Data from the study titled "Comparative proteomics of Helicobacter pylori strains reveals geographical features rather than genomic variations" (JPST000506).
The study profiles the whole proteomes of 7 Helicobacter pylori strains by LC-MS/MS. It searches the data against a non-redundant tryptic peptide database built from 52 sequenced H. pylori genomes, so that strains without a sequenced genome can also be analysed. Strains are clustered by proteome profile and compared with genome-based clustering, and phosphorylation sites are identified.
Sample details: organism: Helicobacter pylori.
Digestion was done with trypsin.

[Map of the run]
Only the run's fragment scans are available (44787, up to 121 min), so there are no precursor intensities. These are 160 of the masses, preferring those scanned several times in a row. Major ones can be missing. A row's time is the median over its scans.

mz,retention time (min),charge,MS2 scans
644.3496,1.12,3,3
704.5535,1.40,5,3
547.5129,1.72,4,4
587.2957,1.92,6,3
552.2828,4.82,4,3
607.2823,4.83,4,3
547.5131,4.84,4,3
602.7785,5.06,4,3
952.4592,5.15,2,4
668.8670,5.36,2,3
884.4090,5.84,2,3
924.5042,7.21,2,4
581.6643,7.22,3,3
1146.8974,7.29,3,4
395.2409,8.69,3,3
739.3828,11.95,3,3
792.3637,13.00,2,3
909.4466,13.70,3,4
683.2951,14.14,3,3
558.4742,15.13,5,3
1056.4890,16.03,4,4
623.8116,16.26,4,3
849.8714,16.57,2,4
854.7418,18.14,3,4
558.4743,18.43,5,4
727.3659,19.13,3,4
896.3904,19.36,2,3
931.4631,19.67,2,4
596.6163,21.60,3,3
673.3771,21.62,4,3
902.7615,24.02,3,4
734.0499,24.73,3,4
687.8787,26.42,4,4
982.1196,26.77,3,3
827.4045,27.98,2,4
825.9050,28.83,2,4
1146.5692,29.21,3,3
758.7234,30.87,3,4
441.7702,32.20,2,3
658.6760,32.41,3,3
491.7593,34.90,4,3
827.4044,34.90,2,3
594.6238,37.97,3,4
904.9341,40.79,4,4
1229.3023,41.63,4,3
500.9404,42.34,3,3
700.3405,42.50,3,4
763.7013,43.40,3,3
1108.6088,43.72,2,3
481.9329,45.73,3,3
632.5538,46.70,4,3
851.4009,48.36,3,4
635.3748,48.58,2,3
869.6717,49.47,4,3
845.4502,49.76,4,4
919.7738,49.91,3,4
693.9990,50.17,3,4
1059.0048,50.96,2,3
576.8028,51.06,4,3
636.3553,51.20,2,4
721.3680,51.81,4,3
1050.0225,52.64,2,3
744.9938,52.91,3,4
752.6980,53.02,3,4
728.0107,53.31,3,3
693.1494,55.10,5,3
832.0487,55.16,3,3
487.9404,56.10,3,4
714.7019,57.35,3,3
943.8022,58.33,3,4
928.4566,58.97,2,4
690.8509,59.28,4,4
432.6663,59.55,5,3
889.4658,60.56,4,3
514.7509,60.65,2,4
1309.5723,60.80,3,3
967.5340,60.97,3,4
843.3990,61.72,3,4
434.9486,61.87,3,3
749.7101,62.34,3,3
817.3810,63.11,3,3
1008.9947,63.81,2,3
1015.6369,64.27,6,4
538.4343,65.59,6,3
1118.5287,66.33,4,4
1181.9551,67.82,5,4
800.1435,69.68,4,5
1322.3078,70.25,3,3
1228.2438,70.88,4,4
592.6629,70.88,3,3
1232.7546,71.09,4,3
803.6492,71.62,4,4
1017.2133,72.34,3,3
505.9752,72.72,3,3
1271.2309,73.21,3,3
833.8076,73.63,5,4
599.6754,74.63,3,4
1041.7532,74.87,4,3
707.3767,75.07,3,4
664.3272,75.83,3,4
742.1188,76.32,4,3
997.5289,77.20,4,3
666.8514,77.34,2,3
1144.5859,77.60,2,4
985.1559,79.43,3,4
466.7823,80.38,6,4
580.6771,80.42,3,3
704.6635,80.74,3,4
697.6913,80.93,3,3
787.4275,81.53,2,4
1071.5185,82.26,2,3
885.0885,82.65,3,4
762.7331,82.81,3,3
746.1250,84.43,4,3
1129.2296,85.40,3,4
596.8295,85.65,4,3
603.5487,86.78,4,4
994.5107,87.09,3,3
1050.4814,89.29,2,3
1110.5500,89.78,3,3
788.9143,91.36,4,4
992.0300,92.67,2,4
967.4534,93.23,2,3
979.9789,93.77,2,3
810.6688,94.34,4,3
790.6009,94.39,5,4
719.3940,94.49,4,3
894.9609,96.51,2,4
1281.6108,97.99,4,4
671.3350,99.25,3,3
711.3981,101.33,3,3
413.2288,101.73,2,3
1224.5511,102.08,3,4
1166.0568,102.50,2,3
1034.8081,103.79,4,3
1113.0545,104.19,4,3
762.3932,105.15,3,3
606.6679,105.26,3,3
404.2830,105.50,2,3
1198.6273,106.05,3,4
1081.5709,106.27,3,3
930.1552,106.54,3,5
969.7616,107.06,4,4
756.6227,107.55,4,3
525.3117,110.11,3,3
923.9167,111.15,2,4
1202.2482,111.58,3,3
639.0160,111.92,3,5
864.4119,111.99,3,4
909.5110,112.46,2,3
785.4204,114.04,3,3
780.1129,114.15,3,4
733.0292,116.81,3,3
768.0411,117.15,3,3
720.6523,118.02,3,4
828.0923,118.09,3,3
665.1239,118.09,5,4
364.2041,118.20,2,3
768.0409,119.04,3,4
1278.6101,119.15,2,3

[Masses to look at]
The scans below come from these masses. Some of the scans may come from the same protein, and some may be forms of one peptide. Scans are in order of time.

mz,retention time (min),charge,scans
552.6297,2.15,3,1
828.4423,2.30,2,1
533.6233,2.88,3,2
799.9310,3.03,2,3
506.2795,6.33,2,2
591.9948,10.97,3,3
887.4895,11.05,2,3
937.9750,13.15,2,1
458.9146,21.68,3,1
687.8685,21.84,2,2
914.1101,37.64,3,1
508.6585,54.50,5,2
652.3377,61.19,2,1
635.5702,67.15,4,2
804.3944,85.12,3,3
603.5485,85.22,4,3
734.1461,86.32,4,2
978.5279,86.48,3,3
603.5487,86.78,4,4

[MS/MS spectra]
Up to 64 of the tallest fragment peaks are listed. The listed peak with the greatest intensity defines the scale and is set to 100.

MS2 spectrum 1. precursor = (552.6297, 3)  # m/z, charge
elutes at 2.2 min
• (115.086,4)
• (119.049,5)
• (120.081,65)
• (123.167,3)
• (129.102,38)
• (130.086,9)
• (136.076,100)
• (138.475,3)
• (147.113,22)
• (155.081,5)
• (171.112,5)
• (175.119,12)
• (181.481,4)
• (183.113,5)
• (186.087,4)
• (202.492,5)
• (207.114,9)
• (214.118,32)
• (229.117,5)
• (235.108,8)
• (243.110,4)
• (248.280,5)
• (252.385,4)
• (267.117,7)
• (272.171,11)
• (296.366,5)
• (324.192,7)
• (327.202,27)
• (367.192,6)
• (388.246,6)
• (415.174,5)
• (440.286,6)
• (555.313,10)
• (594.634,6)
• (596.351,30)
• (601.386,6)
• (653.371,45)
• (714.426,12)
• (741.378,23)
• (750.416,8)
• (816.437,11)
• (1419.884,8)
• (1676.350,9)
Top candidate: [Carbamidomethyl]-VGLLDADVYGPNIPR (confidence 70%) / other (confidence 30%)
Protein: Iron-sulfur cluster carrier protein (mrp, O24999), if the peptide is right
Identified fragments: 136.076 Y immonium, 653.371 y6+, 129.102 a1+, 214.118 b2+, 596.351 y5+, 327.202 b3+, 741.378 b7+, 175.119 y1+, 816.437 y7+, 272.171 y2+, 555.313 b5+, 440.286 b4+, 229.117 int. LD, 155.081 int. GP, 171.112 int. GL

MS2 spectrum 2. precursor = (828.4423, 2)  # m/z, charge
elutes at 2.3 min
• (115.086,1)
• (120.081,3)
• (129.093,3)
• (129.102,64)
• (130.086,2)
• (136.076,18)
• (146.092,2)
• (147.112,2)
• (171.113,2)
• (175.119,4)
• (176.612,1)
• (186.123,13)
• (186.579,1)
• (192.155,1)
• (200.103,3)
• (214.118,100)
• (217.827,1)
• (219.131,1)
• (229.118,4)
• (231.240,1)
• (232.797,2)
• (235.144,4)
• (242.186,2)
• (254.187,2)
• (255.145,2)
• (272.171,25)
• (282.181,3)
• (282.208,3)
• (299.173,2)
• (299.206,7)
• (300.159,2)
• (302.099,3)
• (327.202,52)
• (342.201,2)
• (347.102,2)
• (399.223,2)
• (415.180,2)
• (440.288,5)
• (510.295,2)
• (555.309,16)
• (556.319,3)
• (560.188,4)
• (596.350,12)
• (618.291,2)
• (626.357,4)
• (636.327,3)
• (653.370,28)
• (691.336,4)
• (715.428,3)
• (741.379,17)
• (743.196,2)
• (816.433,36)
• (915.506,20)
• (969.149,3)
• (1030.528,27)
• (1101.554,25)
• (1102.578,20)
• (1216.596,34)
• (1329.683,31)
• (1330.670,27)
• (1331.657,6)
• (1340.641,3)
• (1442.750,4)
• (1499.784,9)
Top candidate: [Carbamidomethyl]-VGLLDADVYGPNIPR (confidence 90%)
Protein: Iron-sulfur cluster carrier protein (mrp, O24999)
Identified fragments: 214.118 b2+, 129.102 a1+, 327.202 b3+, 816.433 y7+, 1216.596 y11+, 1329.683 y12+, 653.370 y6+, 1030.528 y9+, 1330.670 y12+ isotope, 272.171 y2+, 1101.554 y10+, 915.506 y8+, 136.076 Y immonium, 741.379 b7+, 555.309 b5+, 186.123 a2+, 596.350 y5+, 1499.784 y14+, 299.206 a3+, 1331.657 y12+ 2nd isotope, 440.288 b4+, 1442.750 y13+, 626.357 b6+, 229.118 int. LD, 175.119 y1+, 556.319 b5+ isotope, 302.099 int. DAD, 342.201 int. LLD, 255.145 y2-NH3+, 171.113 int. GL, 399.223 int. GLLD, 415.180 int. LDAD, 300.159 int. LDA

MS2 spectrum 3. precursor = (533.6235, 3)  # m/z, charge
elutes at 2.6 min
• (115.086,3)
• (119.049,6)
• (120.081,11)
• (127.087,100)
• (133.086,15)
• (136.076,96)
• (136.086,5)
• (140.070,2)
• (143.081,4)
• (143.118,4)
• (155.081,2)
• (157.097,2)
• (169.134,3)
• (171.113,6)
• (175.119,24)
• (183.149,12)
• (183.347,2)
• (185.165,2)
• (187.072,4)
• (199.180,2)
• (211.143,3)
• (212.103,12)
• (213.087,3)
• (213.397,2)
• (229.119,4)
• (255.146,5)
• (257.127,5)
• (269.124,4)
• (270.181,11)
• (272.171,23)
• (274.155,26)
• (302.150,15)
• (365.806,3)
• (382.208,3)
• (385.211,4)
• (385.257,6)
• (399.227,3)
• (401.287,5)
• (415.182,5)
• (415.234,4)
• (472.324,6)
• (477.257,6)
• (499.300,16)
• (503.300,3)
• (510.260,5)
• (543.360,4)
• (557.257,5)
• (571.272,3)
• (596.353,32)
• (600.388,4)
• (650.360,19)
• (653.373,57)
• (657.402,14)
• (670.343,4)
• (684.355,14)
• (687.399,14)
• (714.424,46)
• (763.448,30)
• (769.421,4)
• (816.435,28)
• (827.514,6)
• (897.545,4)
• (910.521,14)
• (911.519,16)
Compared with scan 2, the neutral mass is about 57.02 Da lighter. Recurring here: scan 2's y1+, y2+, y5+, y6+ and y7+. Shifted by that mass: scan 2's b2+ to 157.097, b3+ to 270.181, b7+ to 684.355.
Top candidate: VGLLDADVYGPNIPR (confidence 99%)
Protein: Iron-sulfur cluster carrier protein (mrp, O24999)
Identified fragments: 136.076 Y immonium, 653.373 y6+, 596.353 y5+, 816.435 y7+, 175.119 y1+, 272.171 y2+, 499.300 y4+, 684.355 b7+, 270.181 b3+, 385.257 y3+, 255.146 y2-NH3+, 415.182 int. LDAD, 269.124 int. GPN, 399.227 int. GLLD, 382.208 int. GPNI, 157.097 b2+

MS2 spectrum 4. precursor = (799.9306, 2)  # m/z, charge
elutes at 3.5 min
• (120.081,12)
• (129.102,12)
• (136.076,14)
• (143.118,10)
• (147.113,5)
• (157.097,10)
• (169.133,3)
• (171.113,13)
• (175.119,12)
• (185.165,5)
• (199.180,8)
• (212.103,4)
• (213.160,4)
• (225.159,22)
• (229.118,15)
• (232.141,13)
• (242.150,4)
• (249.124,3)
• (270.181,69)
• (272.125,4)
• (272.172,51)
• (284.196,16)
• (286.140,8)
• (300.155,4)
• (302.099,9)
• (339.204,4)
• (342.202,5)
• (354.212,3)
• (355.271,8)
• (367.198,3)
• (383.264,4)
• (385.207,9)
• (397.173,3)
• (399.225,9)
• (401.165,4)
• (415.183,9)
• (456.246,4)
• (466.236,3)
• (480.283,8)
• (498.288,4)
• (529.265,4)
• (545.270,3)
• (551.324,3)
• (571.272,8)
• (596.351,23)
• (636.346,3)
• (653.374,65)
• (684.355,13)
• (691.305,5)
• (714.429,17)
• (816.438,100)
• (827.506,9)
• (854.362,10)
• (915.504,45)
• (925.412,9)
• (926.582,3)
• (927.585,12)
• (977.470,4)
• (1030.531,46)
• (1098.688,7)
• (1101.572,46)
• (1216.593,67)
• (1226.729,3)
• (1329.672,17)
The same neutral mass as scan 3, in a different charge state. Recurring here: scan 3's b2+, b3+, b7+, y1+, y2+, y5+, y6+ and y7+.
Top candidate: VGLLDADVYGPNIPR (confidence 99%)
Protein: Iron-sulfur cluster carrier protein (mrp, O24999)
Identified fragments: 816.438 y7+, 270.181 b3+, 1216.593 y11+, 653.374 y6+, 272.172 y2+, 1030.531 y9+, 1101.572 y10+, 915.504 y8+, 596.351 y5+, 1329.672 y12+, 284.196 int. GLL, 229.118 int. LD, 136.076 Y immonium, 171.113 int. GL, 684.355 b7+, 129.102 a2+, 175.119 y1+, 143.118 int. GL-CO, 157.097 b2+, 415.183 int. LDAD, 302.099 int. DAD, 399.225 int. GLLD, 480.283 b5-H2O+, 355.271 a4+, 286.140 int. ADV, 342.202 int. LLD, 498.288 b5+, 300.155 int. LDA, 383.264 b4+, 401.165 int. DADV, 212.103 int. PN, 636.346 y6-NH3+, 551.324 b6-H2O+

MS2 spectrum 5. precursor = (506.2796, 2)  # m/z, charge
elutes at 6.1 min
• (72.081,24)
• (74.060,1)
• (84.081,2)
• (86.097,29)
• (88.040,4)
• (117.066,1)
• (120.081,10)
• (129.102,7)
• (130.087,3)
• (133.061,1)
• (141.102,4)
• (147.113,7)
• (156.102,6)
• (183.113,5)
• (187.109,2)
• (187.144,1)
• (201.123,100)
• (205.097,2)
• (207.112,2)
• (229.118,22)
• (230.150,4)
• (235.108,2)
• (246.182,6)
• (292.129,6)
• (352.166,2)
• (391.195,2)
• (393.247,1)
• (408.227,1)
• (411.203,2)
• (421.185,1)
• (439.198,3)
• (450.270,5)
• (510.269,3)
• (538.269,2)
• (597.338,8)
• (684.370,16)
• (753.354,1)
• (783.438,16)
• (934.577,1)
Top candidate: DIVSFGFVK (confidence 99%)
Protein: Iron-sulfur cluster carrier protein (mrp, O24999)
Identified fragments: 201.123 a2+, 86.097 L/I immonium, 72.081 V immonium, 229.118 b2+, 684.370 y6+, 783.438 y7+, 120.081 F immonium, 597.338 y5+, 129.102 y1-H2O+, 147.113 y1+, 246.182 y2+, 292.129 int. SFG, 450.270 y4+, 88.040 a1+, 439.198 int. SFGF, 130.087 y1-NH3+, 352.166 int. FGF, 84.081 K-NH3 immonium, 207.112 int. SF-CO, 235.108 int. SF, 205.097 int. FG, 391.195 int. VSFG, 187.109 int. VS, 393.247 y3+

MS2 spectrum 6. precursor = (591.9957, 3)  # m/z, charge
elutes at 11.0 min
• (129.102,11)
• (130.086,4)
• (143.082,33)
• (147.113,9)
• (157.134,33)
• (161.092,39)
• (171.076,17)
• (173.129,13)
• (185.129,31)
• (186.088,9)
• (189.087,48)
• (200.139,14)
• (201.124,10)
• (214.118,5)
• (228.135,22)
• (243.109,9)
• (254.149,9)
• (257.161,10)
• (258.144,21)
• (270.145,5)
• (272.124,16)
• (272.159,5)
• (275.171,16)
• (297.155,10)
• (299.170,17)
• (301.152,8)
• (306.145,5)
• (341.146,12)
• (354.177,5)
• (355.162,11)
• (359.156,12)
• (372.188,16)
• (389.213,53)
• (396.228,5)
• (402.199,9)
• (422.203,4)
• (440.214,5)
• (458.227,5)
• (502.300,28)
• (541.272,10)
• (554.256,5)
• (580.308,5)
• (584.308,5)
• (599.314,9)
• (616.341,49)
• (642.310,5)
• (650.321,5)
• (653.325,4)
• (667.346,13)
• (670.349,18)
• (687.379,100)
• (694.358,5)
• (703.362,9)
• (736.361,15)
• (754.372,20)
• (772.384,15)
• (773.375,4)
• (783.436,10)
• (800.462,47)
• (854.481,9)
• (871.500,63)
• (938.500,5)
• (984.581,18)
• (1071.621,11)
Top candidate: STTSVNLSIALANLNQK (confidence 99%)
Protein: Iron-sulfur cluster carrier protein (mrp, O24999)
Identified fragments: 687.379 y6+, 871.500 y8+, 389.213 y3+, 616.341 y5+, 189.087 b2+, 800.462 y7+, 161.092 a2+, 157.134 int. IA-CO, 185.129 int. IA, 502.300 y4+, 228.135 int. NL, 258.144 y2-NH3+, 984.581 y9+, 670.349 y6-NH3+, 171.076 b2-H2O+, 299.170 int. LAN, 275.171 y2+, 272.124 b3-H2O+, 372.188 y3-NH3+, 772.384 b8-H2O+, 200.139 int. NL-CO, 173.129 int. LS-CO, 359.156 b4-H2O+, 1071.621 y10+, 129.102 y1-H2O+, 257.161 y2-H2O+, 783.436 y7-NH3+, 201.124 int. LS, 243.109 int. NQ, 186.088 int. AN, 402.199 int. TSVN, 147.113 y1+, 854.481 y8-NH3+, 703.362 b7+, 599.314 y5-NH3+, 254.149 int. SIA-H2O, 301.152 int. SVN, 272.159 int. SIA, 458.227 b5-H2O+, 214.118 int. VN, 130.086 y1-NH3+, 773.375 b8-NH3+

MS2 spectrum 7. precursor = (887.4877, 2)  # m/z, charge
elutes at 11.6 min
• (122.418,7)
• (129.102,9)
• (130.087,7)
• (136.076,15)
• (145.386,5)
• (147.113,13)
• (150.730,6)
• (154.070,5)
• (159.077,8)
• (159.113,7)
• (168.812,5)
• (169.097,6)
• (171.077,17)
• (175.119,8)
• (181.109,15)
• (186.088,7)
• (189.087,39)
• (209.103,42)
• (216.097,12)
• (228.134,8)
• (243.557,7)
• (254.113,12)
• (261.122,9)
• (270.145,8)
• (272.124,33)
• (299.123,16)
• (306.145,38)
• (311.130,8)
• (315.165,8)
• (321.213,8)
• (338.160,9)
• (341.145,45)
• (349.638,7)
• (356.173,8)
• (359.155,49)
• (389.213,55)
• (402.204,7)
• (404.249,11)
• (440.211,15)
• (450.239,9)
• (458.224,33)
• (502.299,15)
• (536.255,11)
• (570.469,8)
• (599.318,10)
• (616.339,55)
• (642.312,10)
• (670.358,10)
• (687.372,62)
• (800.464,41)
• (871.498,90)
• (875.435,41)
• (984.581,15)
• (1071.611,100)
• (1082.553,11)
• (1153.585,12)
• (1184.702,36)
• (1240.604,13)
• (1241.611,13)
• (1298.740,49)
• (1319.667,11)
Same neutral mass as scan 6, in a different charge state. The peaks in common include that scan's y3+, y4+, y5+, y6+, y7+, y8+, y9+ and y10+.
Top candidate: STTSVNLSIALANLNQK (confidence 99%)
Protein: Iron-sulfur cluster carrier protein (mrp, O24999)
Identified fragments: 1071.611 y10+, 871.498 y8+, 687.372 y6+, 389.213 y3+, 616.339 y5+, 359.155 b4-H2O+, 1298.740 y12+, 800.464 y7+, 189.087 b2+, 1184.702 y11+, 272.124 b3-H2O+, 458.224 b5-H2O+, 171.077 b2-H2O+, 984.581 y9+, 502.299 y4+, 147.113 y1+, 599.318 y5-NH3+, 670.358 y6-NH3+, 129.102 y1-H2O+, 315.165 int. NLS, 228.134 int. NL, 186.088 int. AN, 130.087 y1-NH3+

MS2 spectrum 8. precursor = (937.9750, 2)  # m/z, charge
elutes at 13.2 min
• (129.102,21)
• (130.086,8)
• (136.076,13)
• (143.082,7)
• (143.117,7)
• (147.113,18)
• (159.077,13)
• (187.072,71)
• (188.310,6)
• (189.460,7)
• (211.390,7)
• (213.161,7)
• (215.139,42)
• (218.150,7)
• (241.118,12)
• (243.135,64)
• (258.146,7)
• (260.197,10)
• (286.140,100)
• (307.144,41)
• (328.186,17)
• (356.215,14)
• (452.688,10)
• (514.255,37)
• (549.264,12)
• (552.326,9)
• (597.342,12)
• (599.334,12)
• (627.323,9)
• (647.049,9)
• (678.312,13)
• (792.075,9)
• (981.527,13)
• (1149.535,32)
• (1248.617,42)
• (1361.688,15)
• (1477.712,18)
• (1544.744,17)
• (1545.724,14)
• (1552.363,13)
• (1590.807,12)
Top candidate: DAVLDIVDEKVELEC[Carbamidomethyl]K (confidence 99%)
Protein: a variant or close relative of Hydrogenase maturation factor HypA (hypA, A0A293UX62)
Identified fragments: 286.140 b3+, 187.072 b2+, 243.135 int. EL, 215.139 int. EL-CO, 1248.617 y10+, 307.144 y2+, 514.255 b5+, 1149.535 y9+, 129.102 y1-H2O+, 147.113 y1+, 328.186 int. VLD, 1361.688 y11+, 678.312 y5+, 159.077 a2+, 599.334 b11++, 549.264 y4+, 627.323 b6+, 130.086 y1-NH3+, 258.146 a3+, 213.161 int. VL

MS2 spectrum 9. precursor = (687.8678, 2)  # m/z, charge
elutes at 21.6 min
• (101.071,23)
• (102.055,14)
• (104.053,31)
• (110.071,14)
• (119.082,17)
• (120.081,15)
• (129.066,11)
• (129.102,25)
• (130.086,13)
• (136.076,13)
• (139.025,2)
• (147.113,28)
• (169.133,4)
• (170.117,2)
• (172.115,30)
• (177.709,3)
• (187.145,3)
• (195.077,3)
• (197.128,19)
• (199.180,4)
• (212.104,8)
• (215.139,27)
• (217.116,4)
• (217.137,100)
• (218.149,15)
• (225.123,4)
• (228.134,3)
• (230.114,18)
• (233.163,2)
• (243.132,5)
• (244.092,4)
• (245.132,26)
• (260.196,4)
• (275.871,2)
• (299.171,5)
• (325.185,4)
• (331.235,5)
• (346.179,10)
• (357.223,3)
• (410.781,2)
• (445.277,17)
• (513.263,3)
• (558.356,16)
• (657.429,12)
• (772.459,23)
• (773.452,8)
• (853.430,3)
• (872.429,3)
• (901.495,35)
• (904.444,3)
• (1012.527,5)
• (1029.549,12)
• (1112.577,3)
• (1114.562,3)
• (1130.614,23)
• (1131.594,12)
Top candidate: MLTQEDVLNALK (confidence 99%)
Protein: Iron-sulfur cluster carrier protein (mrp, O24999)
Identified fragments: 217.137 a2+, 901.495 y8+, 104.053 M immonium, 147.113 y1+, 215.139 int. LT, 245.132 b2+, 129.102 y1-H2O+, 101.071 Q immonium, 1130.614 y10+, 772.459 y7+, 197.128 int. LT-H2O, 230.114 int. TQ, 445.277 y4+, 558.356 y5+, 102.055 E immonium, 130.086 y1-NH3+, 657.429 y6+, 1029.549 y9+, 346.179 b3+, 212.104 int. TQ-H2O, 773.452 y7+ isotope, 1012.527 y9-NH3+, 331.235 y3+, 299.171 int. LNA, 260.196 y2+, 228.134 int. LN, 187.145 int. LT-CO, 1112.577 y10-H2O+

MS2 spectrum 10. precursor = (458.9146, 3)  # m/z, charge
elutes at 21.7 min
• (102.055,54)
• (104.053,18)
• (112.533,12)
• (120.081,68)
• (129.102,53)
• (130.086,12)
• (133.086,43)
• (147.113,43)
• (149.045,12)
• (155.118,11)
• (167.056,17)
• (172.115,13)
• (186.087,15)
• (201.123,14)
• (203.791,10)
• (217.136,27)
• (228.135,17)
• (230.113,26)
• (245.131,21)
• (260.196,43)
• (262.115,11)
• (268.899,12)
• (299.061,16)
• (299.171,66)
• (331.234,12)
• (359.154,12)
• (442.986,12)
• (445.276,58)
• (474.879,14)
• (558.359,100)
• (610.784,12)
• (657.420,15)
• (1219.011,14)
The same neutral mass as scan 9, in a different charge state and at about the same time. Shared peaks include scan 9's b2+, y1+, y2+, y3+, y4+ and y5+.
Top candidate: MLTQEDVLNALK (confidence 99%)
Protein: Iron-sulfur cluster carrier protein (mrp, O24999)
Identified fragments: 558.359 y5+, 299.171 int. LNA, 445.276 y4+, 102.055 E immonium, 129.102 y1-H2O+, 260.196 y2+, 147.113 y1+, 217.136 a2+, 245.131 b2+, 104.053 M immonium, 130.086 y1-NH3+, 359.154 int. TQE, 331.234 y3+

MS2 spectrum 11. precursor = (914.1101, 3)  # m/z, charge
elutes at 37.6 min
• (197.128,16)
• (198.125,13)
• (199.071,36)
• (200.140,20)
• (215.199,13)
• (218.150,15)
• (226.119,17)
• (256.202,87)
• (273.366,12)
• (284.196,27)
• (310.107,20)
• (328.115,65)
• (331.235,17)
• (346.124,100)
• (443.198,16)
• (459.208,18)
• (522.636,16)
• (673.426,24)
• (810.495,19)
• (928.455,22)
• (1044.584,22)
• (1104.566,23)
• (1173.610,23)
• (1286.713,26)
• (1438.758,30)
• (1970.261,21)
Top candidate: ESEIFGSNSM[Oxidation]NELLEAYHTQILAK (confidence 90%)
Protein: a variant or close relative of Iron-sulfur cluster carrier protein (mrp, O24999)
Identified fragments: 346.124 b3+, 328.115 b3-H2O+, 199.071 b2-H2O+, 1286.713 y11+, 673.426 y6+, 1173.610 y10+, 1044.584 y9+, 200.140 y2-H2O+, 810.495 y7+, 459.208 b4+, 331.235 y3+, 218.150 y2+

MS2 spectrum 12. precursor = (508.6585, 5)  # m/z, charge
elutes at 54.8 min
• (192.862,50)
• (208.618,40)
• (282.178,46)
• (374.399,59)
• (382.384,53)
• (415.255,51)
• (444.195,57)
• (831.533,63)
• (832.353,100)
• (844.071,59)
Top candidate: KLHIPIAGIVENMGSFVC[Carbamidomethyl]EHC[Carbamidomethyl]K (confidence 60%) / other (confidence 40%)
Protein: Iron-sulfur cluster carrier protein (mrp, O24999), if the peptide is right
Identified fragments: 832.353 y6+, 444.195 y3+, 282.178 int. PIA

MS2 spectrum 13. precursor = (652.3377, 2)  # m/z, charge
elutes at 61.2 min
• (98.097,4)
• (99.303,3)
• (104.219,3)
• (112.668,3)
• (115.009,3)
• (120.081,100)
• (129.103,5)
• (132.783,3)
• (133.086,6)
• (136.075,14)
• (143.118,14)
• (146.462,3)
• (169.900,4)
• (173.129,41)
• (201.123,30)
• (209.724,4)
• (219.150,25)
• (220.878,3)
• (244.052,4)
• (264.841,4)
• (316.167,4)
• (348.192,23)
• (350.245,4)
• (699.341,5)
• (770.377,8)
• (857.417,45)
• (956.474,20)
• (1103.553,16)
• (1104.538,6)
Top candidate: SLFVSAFETFR (confidence 99%)
Protein: Hydrogenase maturation factor HypA (hypA, A0A293UX62)
Identified fragments: 120.081 F immonium, 857.417 y7+, 173.129 a2+, 201.123 b2+, 348.192 b3+, 956.474 y8+, 1103.553 y9+, 770.377 y6+, 699.341 y5+

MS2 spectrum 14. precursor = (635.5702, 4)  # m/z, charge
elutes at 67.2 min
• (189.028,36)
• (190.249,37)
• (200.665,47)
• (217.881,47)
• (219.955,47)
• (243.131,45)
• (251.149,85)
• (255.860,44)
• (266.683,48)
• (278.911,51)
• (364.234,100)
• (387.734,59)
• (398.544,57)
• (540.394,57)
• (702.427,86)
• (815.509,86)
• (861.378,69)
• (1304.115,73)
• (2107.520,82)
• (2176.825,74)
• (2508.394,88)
Top candidate: LHIPIAGIVENMGSFVC[Carbamidomethyl]EHC[Carbamidomethyl]KK (confidence 60%) / other (confidence 40%)
Protein: Iron-sulfur cluster carrier protein (mrp, O24999), if the peptide is right
Identified fragments: 364.234 b3+, 815.509 b8+, 702.427 b7+, 251.149 b2+, 861.378 y6+

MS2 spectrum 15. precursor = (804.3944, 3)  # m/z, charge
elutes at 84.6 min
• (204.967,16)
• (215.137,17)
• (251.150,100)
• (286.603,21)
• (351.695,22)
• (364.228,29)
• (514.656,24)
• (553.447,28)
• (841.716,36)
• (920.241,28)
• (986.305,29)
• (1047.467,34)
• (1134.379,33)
Top candidate: LHIPIAGIVENMGSFVC[Carbamidomethyl]EHC[Carbamidomethyl]K (confidence 60%) / other (confidence 40%)
Protein: Iron-sulfur cluster carrier protein (mrp, O24999), if the peptide is right
Identified fragments: 251.150 b2+, 364.228 b3+

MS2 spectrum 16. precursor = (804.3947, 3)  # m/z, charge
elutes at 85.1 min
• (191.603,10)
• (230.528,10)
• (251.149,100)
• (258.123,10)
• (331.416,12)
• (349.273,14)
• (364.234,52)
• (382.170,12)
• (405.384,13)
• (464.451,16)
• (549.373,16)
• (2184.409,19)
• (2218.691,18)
Top candidate: LHIPIAGIVENMGSFVC[Carbamidomethyl]EHC[Carbamidomethyl]K (confidence 60%) / other (confidence 40%)
Protein: Iron-sulfur cluster carrier protein (mrp, O24999), if the peptide is right
Identified fragments: 251.149 b2+, 364.234 b3+

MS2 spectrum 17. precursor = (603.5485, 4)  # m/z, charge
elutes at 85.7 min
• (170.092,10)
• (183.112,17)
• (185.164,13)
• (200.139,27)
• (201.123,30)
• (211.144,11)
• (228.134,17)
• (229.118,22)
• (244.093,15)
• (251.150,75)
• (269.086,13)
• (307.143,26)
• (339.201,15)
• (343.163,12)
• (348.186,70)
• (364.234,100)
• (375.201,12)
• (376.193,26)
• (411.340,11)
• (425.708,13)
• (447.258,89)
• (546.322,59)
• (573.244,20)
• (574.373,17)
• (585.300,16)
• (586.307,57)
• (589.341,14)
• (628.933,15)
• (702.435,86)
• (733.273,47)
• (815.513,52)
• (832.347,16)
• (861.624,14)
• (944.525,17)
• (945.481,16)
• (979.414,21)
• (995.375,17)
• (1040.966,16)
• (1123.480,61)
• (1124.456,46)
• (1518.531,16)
Top candidate: LHIPIAGIVENMGSFVC[Carbamidomethyl]EHC[Carbamidomethyl]K (confidence 99%)
Protein: Iron-sulfur cluster carrier protein (mrp, O24999)
Identified fragments: 364.234 b3+, 702.435 b7+, 251.150 b2+, 1123.480 y9+, 815.513 b8+, 733.273 y5+, 201.123 int. VE-CO, 307.143 y2+, 229.118 int. VE, 979.414 y7+, 573.244 y4+, 574.373 b5+, 832.347 y6+, 339.201 int. PIAG, 244.093 int. EN, 343.163 int. VEN, 211.144 int. IP

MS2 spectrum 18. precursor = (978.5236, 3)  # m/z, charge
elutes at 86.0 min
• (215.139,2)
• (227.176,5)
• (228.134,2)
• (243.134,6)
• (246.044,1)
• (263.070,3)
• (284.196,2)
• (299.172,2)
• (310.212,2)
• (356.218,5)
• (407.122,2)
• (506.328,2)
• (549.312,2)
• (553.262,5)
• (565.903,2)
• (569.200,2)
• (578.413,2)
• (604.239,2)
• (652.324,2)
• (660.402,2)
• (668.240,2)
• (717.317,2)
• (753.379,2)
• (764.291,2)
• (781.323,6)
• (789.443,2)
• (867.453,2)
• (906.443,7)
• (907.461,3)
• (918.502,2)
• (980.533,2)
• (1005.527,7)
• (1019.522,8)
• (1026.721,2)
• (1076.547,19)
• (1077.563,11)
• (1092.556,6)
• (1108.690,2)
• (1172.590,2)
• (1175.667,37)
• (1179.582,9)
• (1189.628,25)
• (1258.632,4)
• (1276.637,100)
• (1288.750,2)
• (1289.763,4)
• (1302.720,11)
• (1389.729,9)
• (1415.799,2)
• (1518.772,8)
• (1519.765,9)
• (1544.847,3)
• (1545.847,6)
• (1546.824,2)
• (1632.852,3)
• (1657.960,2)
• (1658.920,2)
Top candidate: NIALHDNQLGLLIEIPSSSEETSAILR (confidence 99%)
Protein: a variant or close relative of Iron-sulfur cluster carrier protein (mrp, O24999)
Identified fragments: 1276.637 y12+, 1189.628 b11+, 1076.547 b10+, 1302.720 b12+, 1077.563 b10+ isotope, 1179.582 y11+, 1389.729 y13+, 1519.765 y14+ isotope, 1019.522 b9+, 1518.772 y14+, 1005.527 y9+, 906.443 b8+, 243.134 int. IE, 1092.556 y10+, 356.218 int. LIE, 227.176 int. LL, 1258.632 y12-H2O+, 907.461 b8+ isotope, 1544.847 b14+, 1415.799 b13+, 789.443 y7+, 660.402 y6+, 299.172 b3+, 284.196 int. LGL, 918.502 y8+, 549.312 b5+, 215.139 int. IE-CO, 228.134 b2+, 1172.590 b11-NH3+

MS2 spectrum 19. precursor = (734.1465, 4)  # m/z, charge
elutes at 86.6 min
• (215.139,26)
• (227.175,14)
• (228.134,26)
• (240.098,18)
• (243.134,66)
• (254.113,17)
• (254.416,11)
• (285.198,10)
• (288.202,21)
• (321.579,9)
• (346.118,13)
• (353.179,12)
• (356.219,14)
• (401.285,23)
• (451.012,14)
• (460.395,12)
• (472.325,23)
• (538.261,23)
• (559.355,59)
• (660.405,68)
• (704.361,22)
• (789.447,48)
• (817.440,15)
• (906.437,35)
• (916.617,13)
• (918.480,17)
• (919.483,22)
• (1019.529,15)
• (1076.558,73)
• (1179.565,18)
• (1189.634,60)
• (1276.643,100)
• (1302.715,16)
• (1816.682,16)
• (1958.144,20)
Same neutral mass as scan 18, at another charge. Shared peaks include scan 18's b9+, b10+, b11+, b12+, y6+, y7+, y11+ and y12+.
Top candidate: NIALHDNQLGLLIEIPSSSEETSAILR (confidence 99%)
Protein: a variant or close relative of Iron-sulfur cluster carrier protein (mrp, O24999)
Identified fragments: 1276.643 y12+, 1076.558 b10+, 660.405 y6+, 243.134 int. IE, 1189.634 b11+, 559.355 y5+, 789.447 y7+, 906.437 b8+, 215.139 int. IE-CO, 228.134 b2+, 472.325 y4+, 538.261 y10-NH3++, 401.285 y3+, 288.202 y2+, 1179.565 y11+, 918.480 y8+, 1302.715 b12+, 1019.529 b9+, 227.175 int. LL, 356.219 int. LIE, 346.118 int. SEE

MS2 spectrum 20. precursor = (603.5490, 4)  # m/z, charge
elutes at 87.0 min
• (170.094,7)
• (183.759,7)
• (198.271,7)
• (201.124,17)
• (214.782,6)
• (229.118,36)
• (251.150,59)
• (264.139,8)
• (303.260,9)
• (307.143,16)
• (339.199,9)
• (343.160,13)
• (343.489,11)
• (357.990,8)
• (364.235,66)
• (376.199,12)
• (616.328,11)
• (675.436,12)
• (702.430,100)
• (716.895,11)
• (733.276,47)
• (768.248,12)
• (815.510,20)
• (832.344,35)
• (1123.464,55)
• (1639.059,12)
The same precursor as scan 17. The peaks in common include scan 17's b2+, b3+, b7+, b8+, y2+, y5+, y6+ and y9+.
Top candidate: LHIPIAGIVENMGSFVC[Carbamidomethyl]EHC[Carbamidomethyl]K (confidence 90%)
Protein: Iron-sulfur cluster carrier protein (mrp, O24999)
Identified fragments: 702.430 b7+, 364.235 b3+, 251.150 b2+, 1123.464 y9+, 733.276 y5+, 229.118 int. VE, 832.344 y6+, 815.510 b8+, 201.124 int. VE-CO, 307.143 y2+, 343.160 int. VEN, 339.199 int. PIAG

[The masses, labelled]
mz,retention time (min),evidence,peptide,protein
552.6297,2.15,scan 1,[Carbamidomethyl]-VGLLDADVYGPNIPR (uncertain),"mrp, if the peptide is right"
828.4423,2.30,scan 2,[Carbamidomethyl]-VGLLDADVYGPNIPR,mrp
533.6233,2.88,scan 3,VGLLDADVYGPNIPR,mrp
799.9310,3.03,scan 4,VGLLDADVYGPNIPR,mrp
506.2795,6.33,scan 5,DIVSFGFVK,mrp
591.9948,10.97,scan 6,STTSVNLSIALANLNQK,mrp
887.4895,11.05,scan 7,STTSVNLSIALANLNQK,mrp
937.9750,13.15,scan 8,DAVLDIVDEKVELEC[Carbamidomethyl]K,a variant or close relative of hypA
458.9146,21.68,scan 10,MLTQEDVLNALK,mrp
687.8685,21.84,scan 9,MLTQEDVLNALK,mrp
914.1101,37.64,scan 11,ESEIFGSNSM[Oxidation]NELLEAYHTQILAK,a variant or close relative of mrp
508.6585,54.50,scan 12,KLHIPIAGIVENMGSFVC[Carbamidomethyl]EHC[Carbamidomethyl]K (uncertain),"mrp, if the peptide is right"
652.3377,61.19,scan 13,SLFVSAFETFR,hypA
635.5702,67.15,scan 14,LHIPIAGIVENMGSFVC[Carbamidomethyl]EHC[Carbamidomethyl]KK (uncertain),"mrp, if the peptide is right"
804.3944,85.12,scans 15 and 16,LHIPIAGIVENMGSFVC[Carbamidomethyl]EHC[Carbamidomethyl]K (uncertain),"mrp, if the peptide is right"
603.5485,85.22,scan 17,LHIPIAGIVENMGSFVC[Carbamidomethyl]EHC[Carbamidomethyl]K,mrp
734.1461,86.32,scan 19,NIALHDNQLGLLIEIPSSSEETSAILR,a variant or close relative of mrp
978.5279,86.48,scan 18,NIALHDNQLGLLIEIPSSSEETSAILR,a variant or close relative of mrp
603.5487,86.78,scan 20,LHIPIAGIVENMGSFVC[Carbamidomethyl]EHC[Carbamidomethyl]K,mrp

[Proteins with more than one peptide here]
- Scans 2, 3, 4, 5, 6, 7, 9, 10, 11, 17, 18, 19 and 20: 7 peptides of Iron-sulfur cluster carrier protein (mrp, O24999) or of its close relatives. Scans 1, 12, 14, 15 and 16 may belong here too.
- Scans 8 and 13: 2 peptides of Hydrogenase maturation factor HypA (hypA, A0A293UX62) or of its close relatives.